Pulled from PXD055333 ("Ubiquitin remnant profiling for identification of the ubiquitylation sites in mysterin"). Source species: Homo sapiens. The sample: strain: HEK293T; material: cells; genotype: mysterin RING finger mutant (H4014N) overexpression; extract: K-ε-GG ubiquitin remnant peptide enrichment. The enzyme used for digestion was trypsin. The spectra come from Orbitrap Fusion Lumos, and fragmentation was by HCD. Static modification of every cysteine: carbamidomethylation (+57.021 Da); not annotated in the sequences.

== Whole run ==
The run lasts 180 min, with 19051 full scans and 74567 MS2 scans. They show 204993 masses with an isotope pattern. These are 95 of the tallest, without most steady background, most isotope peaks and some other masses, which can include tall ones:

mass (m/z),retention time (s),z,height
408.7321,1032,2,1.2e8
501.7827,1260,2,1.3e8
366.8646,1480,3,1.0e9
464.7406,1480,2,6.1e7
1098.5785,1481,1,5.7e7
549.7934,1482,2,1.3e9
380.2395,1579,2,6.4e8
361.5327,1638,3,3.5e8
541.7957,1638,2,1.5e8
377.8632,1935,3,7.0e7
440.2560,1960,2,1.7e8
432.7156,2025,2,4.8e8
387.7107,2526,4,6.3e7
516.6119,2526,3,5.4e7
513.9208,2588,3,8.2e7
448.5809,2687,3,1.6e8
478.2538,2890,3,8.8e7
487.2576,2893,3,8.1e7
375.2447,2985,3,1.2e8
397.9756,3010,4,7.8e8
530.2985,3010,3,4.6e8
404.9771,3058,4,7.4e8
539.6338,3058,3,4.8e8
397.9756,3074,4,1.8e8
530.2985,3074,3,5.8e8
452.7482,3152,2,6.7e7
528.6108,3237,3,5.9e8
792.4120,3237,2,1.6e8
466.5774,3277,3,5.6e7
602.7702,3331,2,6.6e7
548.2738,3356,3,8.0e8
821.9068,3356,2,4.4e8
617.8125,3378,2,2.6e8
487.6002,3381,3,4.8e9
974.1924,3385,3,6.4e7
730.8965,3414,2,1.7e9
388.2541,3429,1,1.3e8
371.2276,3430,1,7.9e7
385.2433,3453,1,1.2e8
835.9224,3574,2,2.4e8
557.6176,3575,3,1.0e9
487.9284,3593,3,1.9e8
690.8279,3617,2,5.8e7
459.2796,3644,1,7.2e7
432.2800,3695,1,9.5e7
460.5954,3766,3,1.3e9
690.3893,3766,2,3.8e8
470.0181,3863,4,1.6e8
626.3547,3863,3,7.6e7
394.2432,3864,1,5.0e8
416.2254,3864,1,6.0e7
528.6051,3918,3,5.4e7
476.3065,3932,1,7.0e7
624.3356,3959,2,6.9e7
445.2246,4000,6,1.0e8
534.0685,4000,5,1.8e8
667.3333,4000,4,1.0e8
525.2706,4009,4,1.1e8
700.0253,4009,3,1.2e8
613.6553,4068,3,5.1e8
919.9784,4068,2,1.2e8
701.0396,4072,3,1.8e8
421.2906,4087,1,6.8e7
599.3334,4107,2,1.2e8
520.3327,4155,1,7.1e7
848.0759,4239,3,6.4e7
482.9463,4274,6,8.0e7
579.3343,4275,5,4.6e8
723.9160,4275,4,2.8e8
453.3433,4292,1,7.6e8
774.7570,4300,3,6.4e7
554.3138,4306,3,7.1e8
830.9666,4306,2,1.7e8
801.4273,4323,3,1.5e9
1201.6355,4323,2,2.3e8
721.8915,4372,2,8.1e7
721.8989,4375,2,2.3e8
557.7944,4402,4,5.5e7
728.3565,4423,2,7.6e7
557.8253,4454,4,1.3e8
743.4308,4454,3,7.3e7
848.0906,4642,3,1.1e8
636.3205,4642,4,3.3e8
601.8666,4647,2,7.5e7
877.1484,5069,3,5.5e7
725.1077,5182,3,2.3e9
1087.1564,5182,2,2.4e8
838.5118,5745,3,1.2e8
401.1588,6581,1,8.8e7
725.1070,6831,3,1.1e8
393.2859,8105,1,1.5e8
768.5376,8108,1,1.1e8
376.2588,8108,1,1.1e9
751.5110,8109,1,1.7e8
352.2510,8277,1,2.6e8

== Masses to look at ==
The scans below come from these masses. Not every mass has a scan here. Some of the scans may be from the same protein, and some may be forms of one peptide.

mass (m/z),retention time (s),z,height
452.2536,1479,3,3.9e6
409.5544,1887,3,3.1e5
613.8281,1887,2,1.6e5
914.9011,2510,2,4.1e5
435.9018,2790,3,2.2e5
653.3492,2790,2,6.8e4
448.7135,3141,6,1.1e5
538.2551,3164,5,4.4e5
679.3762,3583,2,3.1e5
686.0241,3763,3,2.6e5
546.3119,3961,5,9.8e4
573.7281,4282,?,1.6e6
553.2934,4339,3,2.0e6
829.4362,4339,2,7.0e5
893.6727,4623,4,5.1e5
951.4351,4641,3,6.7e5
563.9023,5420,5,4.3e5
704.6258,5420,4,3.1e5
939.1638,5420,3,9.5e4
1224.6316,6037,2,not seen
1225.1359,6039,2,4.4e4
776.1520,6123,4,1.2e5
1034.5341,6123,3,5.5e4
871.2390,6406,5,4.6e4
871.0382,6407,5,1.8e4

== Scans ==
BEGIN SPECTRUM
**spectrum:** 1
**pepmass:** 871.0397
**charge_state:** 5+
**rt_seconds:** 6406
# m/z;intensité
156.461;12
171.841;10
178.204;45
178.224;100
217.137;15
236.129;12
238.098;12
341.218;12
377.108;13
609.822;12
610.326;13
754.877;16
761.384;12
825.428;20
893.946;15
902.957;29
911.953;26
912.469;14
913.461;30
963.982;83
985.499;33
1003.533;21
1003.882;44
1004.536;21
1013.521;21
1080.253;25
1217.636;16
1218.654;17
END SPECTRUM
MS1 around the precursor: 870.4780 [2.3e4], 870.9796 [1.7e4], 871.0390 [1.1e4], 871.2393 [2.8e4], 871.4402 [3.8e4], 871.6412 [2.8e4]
Matched peaks: 341.218 [y3 +PPK] | 754.877 [y15^2] | 913.461 [y18^2 +GFL] | 963.982 [y19^2 +T] | 1013.521 [y20^2 +V] | 911.953 [b15^2] | 985.499 [b16^2 +F] | 902.957 [b15-H2O^2]
Best match: TGQK[GG]LVEWHQLDVSSFLDQVTGFLGEHGQLDGLSSSPPK
Chance of being right: 60%

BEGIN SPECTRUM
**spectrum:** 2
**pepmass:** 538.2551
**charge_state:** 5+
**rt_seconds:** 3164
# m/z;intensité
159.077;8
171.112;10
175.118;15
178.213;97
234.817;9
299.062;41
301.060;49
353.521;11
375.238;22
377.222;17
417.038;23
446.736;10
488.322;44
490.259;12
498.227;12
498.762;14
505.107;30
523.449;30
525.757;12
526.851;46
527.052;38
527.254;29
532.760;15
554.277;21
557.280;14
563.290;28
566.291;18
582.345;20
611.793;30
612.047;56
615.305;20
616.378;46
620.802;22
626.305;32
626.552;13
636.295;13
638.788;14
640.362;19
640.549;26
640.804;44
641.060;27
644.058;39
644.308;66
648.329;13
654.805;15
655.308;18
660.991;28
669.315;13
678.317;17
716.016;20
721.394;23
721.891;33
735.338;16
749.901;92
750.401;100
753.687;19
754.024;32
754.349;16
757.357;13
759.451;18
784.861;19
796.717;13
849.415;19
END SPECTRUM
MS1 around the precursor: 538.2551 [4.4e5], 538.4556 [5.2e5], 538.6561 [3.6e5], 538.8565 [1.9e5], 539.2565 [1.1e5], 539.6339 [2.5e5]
Matched peaks: 175.118 [y1 +R] | 375.238 [y3 +SL] | 488.322 [y4 +L] | 616.378 [y5 +Q] | 377.222 [y6^2 +H] | 498.762 [y8^2 +NE] | 563.290 [y9^2 +E] | 620.802 [y10^2 +D] | 735.338 [y12^2 +DN] | 784.861 [y13^2 +V] | 566.291 [y14^3 +K] | 615.305 [y15^3 +F] | 660.991 [y16^3 +H] | 753.687 [y18^3 +DY] | 490.259 [y8-NH3^2] | 554.277 [y9-H2O^2] | 611.793 [y10-H2O^2] | 669.315 [y11-NH3^2] | 159.077 [a2] | 754.024 [y18^3+i]
Best match: ADK[GG]DYHFKVDNDENEHQLSLR
Chance of being right: 70%
Other candidates: ADKDYHFK[GG]VDNDENEHQLSLR (confidence 30%)
The peaks do not settle the modification site.

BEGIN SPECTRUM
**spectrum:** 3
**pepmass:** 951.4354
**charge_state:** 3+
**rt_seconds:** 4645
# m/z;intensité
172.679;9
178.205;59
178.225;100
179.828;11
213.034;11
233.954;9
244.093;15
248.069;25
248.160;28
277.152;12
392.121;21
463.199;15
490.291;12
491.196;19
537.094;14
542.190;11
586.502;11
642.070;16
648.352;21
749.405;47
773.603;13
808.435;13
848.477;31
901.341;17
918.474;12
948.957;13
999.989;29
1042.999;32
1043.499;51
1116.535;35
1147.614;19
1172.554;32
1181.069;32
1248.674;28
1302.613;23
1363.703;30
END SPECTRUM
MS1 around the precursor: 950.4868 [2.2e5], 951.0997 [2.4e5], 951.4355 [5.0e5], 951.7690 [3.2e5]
Matched peaks: none
Best match: unassigned

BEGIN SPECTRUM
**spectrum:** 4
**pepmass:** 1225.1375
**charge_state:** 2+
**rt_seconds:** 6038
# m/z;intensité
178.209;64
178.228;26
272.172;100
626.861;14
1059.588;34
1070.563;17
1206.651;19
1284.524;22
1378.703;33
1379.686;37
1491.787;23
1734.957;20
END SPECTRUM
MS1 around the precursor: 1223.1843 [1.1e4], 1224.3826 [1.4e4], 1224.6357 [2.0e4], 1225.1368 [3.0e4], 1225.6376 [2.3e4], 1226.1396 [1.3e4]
Matched peaks: 272.172 [y2 +PR] | 1059.588 [y9] | 1206.651 [y10 +F] | 1378.703 [y12 +GD] | 1491.787 [y13 +L] | 1070.563 [b7]
Best match: YIQFYK[GG]LGDFPYVSILDPR as its M+1 isotope
Chance of being right: 90%

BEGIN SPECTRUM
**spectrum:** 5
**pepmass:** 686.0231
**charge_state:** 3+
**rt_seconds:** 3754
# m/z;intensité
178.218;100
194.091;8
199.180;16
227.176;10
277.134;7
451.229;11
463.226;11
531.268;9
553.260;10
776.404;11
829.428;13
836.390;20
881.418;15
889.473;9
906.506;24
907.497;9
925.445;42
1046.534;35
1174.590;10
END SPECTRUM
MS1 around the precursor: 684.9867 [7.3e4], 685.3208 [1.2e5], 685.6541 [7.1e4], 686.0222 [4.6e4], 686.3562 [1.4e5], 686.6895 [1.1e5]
Matched peaks: 553.260 [y4] | 277.134 [y4^2] | 925.445 [y7 +PFQ] | 463.226 [y7^2] | 451.229 [b4] | 776.404 [b7 +PVE] | 889.473 [b8 +L]
Best match: AELHPVELK[GG]PFQDYQK
Chance of being right: 90%

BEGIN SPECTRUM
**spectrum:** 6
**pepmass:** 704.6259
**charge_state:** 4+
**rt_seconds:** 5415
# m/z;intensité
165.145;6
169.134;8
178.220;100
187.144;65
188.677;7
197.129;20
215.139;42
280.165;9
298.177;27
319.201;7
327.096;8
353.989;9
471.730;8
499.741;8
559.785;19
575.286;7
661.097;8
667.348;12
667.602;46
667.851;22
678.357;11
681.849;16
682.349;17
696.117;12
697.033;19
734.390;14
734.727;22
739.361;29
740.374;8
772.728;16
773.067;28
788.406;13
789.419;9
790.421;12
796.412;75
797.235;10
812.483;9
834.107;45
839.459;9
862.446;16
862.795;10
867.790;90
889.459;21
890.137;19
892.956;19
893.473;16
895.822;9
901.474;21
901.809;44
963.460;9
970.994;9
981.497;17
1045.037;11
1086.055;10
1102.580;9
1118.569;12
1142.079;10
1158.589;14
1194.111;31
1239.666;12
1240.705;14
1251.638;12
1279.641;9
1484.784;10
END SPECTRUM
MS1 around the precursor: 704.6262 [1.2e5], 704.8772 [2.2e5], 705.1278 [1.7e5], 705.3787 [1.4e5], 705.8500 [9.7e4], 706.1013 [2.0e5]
Matched peaks: 319.201 [y3 +TAK] | 682.349 [y6 +SFE] | 739.361 [y7 +G] | 981.497 [y8 +K[GG]] | 1118.569 [y9 +H] | 559.785 [y9^2] | 681.849 [y11^2 +LM] | 892.956 [y15^2] | 970.994 [y16^2 +R] | 734.390 [y18^3 +LF] | 1158.589 [y19^2 +D] | 772.728 [y19^3] | 1194.111 [y20^2 +A] | 796.412 [y20^3] | 834.107 [y21^3 +L] | 867.790 [y22^3 +T] | 901.474 [y23^3 +T] | 215.139 [b2 +LT] | 197.129 [b2-H2O] | 298.177 [b3-H2O] | 1102.580 [b19-NH3^2] | 187.144 [a2] | 667.348 [int PPIDLM] | 734.727 [y18^3+i] | 773.067 [y19^3+i] | 901.809 [y23^3+i]
Best match: LTTLADLFRPPIDLMHK[GG]GSFETAK
Chance of being right: 90%
Other candidates: LTTLADLFRPPIDLMHKGSFETAK[GG] (confidence 5%)
The peaks do not settle the modification site.

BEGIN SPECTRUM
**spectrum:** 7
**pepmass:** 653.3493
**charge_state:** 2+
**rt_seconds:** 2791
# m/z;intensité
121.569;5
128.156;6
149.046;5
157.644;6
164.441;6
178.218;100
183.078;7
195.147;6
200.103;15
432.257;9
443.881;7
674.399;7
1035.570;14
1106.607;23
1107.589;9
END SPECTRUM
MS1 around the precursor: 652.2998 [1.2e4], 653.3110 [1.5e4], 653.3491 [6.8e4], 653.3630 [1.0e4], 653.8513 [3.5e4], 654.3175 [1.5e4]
Matched peaks: 432.257 [y4] | 674.399 [y5 +K[GG]] | 1035.570 [y8 +DFV] | 1106.607 [y9 +A] | 200.103 [b2 +AQ] | 183.078 [b2-NH3]
Best match: AQADFVK[GG]SAVR
Chance of being right: 90%

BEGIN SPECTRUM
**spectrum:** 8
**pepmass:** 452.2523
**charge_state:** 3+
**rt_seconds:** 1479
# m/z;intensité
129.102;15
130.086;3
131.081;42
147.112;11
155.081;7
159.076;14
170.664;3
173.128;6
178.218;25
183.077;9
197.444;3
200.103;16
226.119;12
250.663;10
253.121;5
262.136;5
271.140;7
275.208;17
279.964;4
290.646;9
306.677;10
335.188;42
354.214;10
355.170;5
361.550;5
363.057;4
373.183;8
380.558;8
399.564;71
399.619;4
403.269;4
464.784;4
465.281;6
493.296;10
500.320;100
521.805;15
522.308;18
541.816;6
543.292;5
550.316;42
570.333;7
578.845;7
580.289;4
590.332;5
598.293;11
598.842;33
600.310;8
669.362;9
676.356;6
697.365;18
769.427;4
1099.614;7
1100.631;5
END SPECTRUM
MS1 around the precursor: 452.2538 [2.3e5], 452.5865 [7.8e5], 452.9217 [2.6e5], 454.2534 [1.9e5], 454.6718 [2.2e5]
Matched peaks: 147.112 [y1 +K] | 275.208 [y2 +K] | 403.269 [y3 +Q] | 500.320 [y4 +P] | 250.663 [y4^2] | 464.784 [y7^2 +SK[GG]V] | 493.296 [y8^2 +G] | 521.805 [y9^2 +G] | 1099.614 [y10 +G] | 550.316 [y10^2] | 598.842 [y11^2 +P] | 399.564 [y11^3] | 159.076 [b2 +SA] | 129.102 [y1-H2O] | 130.086 [y1-NH3] | 590.332 [y11-NH3^2] | 131.081 [a2] | 155.081 [int PG] | 226.119 [int PQ] | 354.214 [int PQK] | 598.293 [int PGGGSK[GG]] | 522.308 [y9^2+i]
Best match: SAPGGGSK[GG]VPQKK
Chance of being right: 99%

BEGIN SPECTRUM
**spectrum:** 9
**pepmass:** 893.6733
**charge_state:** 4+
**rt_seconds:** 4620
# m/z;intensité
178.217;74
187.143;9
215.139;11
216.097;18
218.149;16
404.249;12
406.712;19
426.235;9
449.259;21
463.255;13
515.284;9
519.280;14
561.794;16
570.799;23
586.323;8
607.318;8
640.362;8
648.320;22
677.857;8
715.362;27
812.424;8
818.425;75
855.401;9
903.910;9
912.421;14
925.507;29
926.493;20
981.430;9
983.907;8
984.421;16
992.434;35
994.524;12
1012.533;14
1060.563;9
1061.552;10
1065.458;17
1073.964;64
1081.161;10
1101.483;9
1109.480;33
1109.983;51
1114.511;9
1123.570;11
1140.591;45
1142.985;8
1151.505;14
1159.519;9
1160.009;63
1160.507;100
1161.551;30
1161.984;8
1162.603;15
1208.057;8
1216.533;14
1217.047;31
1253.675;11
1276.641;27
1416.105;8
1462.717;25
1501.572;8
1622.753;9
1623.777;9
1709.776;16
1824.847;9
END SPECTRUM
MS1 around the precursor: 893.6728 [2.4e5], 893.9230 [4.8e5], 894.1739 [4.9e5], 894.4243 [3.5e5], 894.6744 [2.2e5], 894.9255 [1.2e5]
Matched peaks: none
Best match: no peptide assigned

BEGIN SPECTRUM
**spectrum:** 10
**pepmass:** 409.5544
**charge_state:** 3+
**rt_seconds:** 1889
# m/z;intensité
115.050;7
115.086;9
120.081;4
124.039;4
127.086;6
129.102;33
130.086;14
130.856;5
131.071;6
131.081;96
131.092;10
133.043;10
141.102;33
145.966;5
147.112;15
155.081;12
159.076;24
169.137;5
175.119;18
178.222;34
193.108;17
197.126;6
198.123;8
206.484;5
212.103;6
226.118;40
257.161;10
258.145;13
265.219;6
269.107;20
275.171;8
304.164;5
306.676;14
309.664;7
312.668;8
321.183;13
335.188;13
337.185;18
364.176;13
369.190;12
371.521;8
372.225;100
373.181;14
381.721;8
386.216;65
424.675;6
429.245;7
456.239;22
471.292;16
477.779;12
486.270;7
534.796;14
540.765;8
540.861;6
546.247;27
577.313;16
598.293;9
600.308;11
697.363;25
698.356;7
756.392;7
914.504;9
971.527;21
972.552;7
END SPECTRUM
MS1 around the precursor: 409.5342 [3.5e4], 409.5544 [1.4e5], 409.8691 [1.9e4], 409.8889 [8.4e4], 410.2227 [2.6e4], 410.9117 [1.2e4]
Relative to scan 8, this peptide measures about 128.09 Da lighter. Shared peaks include scan 8's b2 and y1. Shifted by that mass, divided by the ion's charge: scan 8's y3 to 275.171 (y2 here), y4 to 372.225 (y3 here), y8^2 to 429.245 (y7^2 here), y10 to 971.527 (y9 here), y10^2 to 486.270 (y9^2 here).
Matched peaks: 147.112 [y1 +K] | 275.171 [y2 +Q] | 372.225 [y3 +P] | 471.292 [y4 +V] | 429.245 [y7^2 +GSK[GG]] | 914.504 [y8 +G] | 971.527 [y9 +G] | 486.270 [y9^2] | 534.796 [y10^2 +P] | 159.076 [b2 +SA] | 129.102 [y1-H2O] | 130.086 [y1-NH3] | 257.161 [y2-H2O] | 258.145 [y2-NH3] | 131.081 [a2] | 212.103 [int PGG] | 226.118 [int APG] | 598.293 [int PGGGSK[GG]]
Best match: SAPGGGSK[GG]VPQK
Chance of being right: 99%

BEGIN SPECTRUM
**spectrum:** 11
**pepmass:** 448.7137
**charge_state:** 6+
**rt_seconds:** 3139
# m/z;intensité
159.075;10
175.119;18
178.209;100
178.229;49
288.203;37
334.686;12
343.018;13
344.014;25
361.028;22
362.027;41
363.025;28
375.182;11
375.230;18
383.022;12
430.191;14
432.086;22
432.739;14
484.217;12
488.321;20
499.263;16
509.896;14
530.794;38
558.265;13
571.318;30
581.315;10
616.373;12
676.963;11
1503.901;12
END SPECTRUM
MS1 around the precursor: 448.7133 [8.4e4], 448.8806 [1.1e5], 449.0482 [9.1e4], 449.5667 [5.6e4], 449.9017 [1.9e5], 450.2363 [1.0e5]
Matched peaks: 175.119 [y1 +R] | 288.203 [y2 +L] | 375.230 [y3 +S] | 488.321 [y4 +L] | 616.373 [y5 +Q] | 430.191 [b4] | 432.739 [y7-H2O^2] | 159.075 [a2]
Best match: ADKDYHFK[GG]VDNDENEHQLSLR
Chance of being right: 65%
Other candidates: ADK[GG]DYHFKVDNDENEHQLSLR (confidence 20%)
The peaks do not settle the modification site.

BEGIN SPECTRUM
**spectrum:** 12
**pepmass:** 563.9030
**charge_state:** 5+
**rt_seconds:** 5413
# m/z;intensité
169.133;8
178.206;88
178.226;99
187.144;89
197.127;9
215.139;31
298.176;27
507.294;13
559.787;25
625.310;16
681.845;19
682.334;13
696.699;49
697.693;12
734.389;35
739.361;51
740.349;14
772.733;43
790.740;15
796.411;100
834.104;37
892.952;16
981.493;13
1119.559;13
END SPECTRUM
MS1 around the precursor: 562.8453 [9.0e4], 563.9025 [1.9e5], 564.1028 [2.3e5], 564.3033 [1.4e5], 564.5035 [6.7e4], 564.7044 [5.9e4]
Same neutral mass as scan 6, at another charge and at about the same time. The peaks in common include that scan's y8, y9^2, y11^2, y15^2, y18^3, y19^3, y20^3 and y21^3.
Matched peaks: 682.334 [y6] | 739.361 [y7 +G] | 981.493 [y8 +K[GG]] | 559.787 [y9^2 +H] | 625.310 [y10^2 +M] | 681.845 [y11^2 +L] | 892.952 [y15^2] | 696.699 [y17^3 +FR] | 734.389 [y18^3 +L] | 772.733 [y19^3 +D] | 796.411 [y20^3 +A] | 834.104 [y21^3 +L] | 215.139 [b2 +LT] | 197.127 [b2-H2O] | 298.176 [b3-H2O] | 507.294 [b9-H2O^2] | 187.144 [a2]
Best match: LTTLADLFRPPIDLMHK[GG]GSFETAK
Chance of being right: 98%

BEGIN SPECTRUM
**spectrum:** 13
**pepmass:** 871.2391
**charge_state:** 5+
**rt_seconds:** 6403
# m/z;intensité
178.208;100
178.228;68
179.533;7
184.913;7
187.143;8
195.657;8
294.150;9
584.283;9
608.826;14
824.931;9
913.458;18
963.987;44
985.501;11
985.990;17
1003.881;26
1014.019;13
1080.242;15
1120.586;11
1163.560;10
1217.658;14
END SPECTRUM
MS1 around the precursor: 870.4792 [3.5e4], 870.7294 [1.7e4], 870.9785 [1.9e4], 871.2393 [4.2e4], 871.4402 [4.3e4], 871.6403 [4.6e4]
Matched peaks: 913.458 [y18^2] | 963.987 [y19^2 +T] | 824.931 [b13^2] | 985.501 [b16^2 +SSF]
Best match: TGQK[GG]LVEWHQLDVSSFLDQVTGFLGEHGQLDGLSSSPPK as its M+1 isotope
Chance of being right: 60%

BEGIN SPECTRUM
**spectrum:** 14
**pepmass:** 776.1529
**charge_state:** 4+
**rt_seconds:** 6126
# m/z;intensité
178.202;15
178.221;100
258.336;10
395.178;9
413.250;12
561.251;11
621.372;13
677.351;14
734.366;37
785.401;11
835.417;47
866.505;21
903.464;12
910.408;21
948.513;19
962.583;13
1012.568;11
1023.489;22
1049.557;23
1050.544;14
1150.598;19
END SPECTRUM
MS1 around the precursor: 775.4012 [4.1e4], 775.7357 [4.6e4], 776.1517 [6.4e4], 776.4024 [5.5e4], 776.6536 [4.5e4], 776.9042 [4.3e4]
Matched peaks: 677.351 [y7] | 734.366 [y8 +G] | 835.417 [y9 +T] | 948.513 [y10 +I] | 1049.557 [y11 +T] | 1150.598 [y12 +T] | 910.408 [b11] | 1023.489 [b12 +L] | 413.250 [int LK[GG]G]
Best match: [Acetyl]-AAHGGSAASSALK[GG]GLIQQFTTITGASESVGK
Chance of being right: 90%

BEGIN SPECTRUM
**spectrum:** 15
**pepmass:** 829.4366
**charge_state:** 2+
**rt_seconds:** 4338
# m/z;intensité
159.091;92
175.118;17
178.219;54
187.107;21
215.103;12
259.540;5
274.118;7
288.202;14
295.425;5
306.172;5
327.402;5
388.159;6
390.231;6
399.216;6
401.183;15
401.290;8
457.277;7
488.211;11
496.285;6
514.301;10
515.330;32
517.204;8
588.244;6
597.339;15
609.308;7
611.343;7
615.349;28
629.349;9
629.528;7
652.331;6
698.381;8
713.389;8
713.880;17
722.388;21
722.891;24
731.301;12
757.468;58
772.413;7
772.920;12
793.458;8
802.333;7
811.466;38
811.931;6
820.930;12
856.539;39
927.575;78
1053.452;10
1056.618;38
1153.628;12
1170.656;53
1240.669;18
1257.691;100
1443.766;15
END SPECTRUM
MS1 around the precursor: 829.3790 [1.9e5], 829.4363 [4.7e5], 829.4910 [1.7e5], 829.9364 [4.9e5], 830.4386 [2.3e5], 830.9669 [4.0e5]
Matched peaks: 175.118 [y1 +R] | 288.202 [y2 +I] | 401.290 [y3 +I] | 515.330 [y4 +N] | 757.468 [y5 +K[GG]] | 856.539 [y6 +V] | 927.575 [y7 +A] | 1056.618 [y8 +E] | 1170.656 [y9 +N] | 1257.691 [y10 +S] | 629.349 [y10^2] | 1443.766 [y11 +W] | 722.388 [y11^2] | 215.103 [b2 +DV] | 401.183 [b3 +W] | 488.211 [b4 +S] | 731.301 [b6 +NE] | 802.333 [b7 +A] | 1153.628 [y9-NH3] | 1240.669 [y10-NH3] | 713.389 [y11-H2O^2] | 713.880 [y11-NH3^2] | 187.107 [a2] | 820.930 [p-NH3^2] | 274.118 [int WS] | 388.159 [int WSN] | 517.204 [int WSNE] | 159.091 [imm W] | 722.891 [y11^2+i]
Best match: DVWSNEAVK[GG]NIIR
Chance of being right: 99%

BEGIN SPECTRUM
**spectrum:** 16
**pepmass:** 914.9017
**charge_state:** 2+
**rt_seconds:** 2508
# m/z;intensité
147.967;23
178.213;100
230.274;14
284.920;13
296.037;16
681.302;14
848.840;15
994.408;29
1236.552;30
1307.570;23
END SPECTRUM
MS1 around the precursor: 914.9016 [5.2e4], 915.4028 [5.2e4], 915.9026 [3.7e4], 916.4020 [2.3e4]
Matched peaks: 994.408 [y8] | 1236.552 [y9 +K[GG]] | 1307.570 [y10 +A]
Best match: GSFETAK[GG]ECGQMQNK
Chance of being right: 60%

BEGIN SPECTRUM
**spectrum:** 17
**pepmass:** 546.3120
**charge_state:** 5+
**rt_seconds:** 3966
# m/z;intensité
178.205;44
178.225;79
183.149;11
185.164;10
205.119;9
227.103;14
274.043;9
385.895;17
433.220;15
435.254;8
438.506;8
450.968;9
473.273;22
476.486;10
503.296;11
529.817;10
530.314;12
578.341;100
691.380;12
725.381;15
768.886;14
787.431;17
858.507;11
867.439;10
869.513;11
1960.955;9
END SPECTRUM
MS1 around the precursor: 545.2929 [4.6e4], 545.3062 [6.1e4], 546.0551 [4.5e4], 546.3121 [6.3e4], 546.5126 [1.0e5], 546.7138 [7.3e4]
Matched peaks: 473.273 [y7^2] | 529.817 [y8^2 +L] | 578.341 [y9^2 +P] | 385.895 [y9^3] | 691.380 [y11^2 +PE] | 503.296 [b9^2] | 530.314 [y8^2+i]
Best match: APIPQKQEILVEPEPLFGAPK[GG]RR
Chance of being right: 60%

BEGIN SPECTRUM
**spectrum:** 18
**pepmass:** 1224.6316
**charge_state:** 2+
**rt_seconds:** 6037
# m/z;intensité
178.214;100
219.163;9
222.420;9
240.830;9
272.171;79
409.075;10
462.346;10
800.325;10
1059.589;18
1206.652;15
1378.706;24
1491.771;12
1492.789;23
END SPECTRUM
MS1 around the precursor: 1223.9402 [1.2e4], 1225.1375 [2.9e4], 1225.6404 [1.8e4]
Matched peaks: 272.171 [y2 +PR] | 1059.589 [y9] | 1206.652 [y10 +F] | 1378.706 [y12 +GD] | 1491.771 [y13 +L]
Best match: YIQFYK[GG]LGDFPYVSILDPR
Chance of being right: 90%

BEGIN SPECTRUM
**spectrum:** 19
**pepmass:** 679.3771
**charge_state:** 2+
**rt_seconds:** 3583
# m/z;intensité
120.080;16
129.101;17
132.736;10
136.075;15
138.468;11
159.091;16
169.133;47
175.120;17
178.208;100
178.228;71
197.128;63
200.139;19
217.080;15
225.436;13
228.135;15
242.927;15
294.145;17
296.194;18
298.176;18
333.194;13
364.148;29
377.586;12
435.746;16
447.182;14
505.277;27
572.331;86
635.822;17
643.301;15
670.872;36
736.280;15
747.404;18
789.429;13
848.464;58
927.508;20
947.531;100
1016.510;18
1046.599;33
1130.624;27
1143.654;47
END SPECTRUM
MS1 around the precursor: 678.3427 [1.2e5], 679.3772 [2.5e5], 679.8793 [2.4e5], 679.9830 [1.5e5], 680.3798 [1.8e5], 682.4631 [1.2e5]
Matched peaks: 333.194 [y2 +WK] | 505.277 [y4 +TA] | 848.464 [y6 +TK[GG]] | 947.531 [y7 +V] | 1046.599 [y8 +V] | 1143.654 [y9 +P] | 572.331 [y9^2] | 129.101 [y1-H2O] | 294.145 [b3-H2O] | 169.133 [int PV-CO] | 197.128 [int PV] | 298.176 [int TPV] | 159.091 [imm W]
Best match: [Acetyl]-ATPVVTK[GG]TAWK
Chance of being right: 99%

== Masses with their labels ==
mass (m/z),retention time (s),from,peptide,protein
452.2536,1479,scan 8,SAPGGGSK[GG]VPQKK,NPM1
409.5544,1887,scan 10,SAPGGGSK[GG]VPQK,NPM1
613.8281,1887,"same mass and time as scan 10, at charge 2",SAPGGGSK[GG]VPQK,NPM1
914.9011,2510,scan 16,GSFETAK[GG]ECGQMQNK (uncertain),"UBXN7, if the peptide is right"
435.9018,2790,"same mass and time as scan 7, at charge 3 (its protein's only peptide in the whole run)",AQADFVK[GG]SAVR,LRWD1 (rests on one peptide)
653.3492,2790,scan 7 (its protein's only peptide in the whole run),AQADFVK[GG]SAVR,LRWD1 (rests on one peptide)
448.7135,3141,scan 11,ADKDYHFK[GG]VDNDENEHQLSLR (site uncertain),NPM1
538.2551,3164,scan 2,ADK[GG]DYHFKVDNDENEHQLSLR (site uncertain),NPM1
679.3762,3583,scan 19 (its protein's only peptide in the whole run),[Acetyl]-ATPVVTK[GG]TAWK,KATNB1 (rests on one peptide)
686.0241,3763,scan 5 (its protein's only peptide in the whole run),AELHPVELK[GG]PFQDYQK,PRRC2A (rests on one peptide)
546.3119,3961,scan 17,APIPQKQEILVEPEPLFGAPK[GG]RR (uncertain),"UBXN7, if the peptide is right"
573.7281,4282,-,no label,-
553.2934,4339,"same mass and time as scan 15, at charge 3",DVWSNEAVK[GG]NIIR,UBXN7
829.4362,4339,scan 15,DVWSNEAVK[GG]NIIR,UBXN7
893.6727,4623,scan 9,no label,-
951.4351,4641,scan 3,no label,-
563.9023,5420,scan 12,LTTLADLFRPPIDLMHK[GG]GSFETAK,UBXN7
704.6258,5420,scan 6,LTTLADLFRPPIDLMHK[GG]GSFETAK (site uncertain),UBXN7
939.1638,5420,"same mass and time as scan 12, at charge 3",LTTLADLFRPPIDLMHK[GG]GSFETAK,UBXN7
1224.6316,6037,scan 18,YIQFYK[GG]LGDFPYVSILDPR,UBXN7
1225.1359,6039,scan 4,YIQFYK[GG]LGDFPYVSILDPR as its M+1 isotope,UBXN7
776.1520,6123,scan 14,[Acetyl]-AAHGGSAASSALK[GG]GLIQQFTTITGASESVGK,UBXN7
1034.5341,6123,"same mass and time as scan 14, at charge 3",[Acetyl]-AAHGGSAASSALK[GG]GLIQQFTTITGASESVGK,UBXN7
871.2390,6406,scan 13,TGQK[GG]LVEWHQLDVSSFLDQVTGFLGEHGQLDGLSSSPPK as its M+1 isotope (uncertain),"UBXN7, if the peptide is right"
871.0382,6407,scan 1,TGQK[GG]LVEWHQLDVSSFLDQVTGFLGEHGQLDGLSSSPPK (uncertain),"UBXN7, if the peptide is right"

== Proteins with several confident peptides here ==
- Scans 2, 8, 10 and 11: 3 peptides of Nucleophosmin (NPM1, P06748). These scans cover residues 25-45 and 143-155 of its 294 residues.
- Scans 4, 6, 12, 14, 15 and 18: 4 peptides of UBX domain-containing protein 7 (UBXN7, O94888). These scans cover residues 2-32, 135-158, 186-198 and 216-234 of its 489 residues. Scans 1, 13, 16 and 17 may belong here too.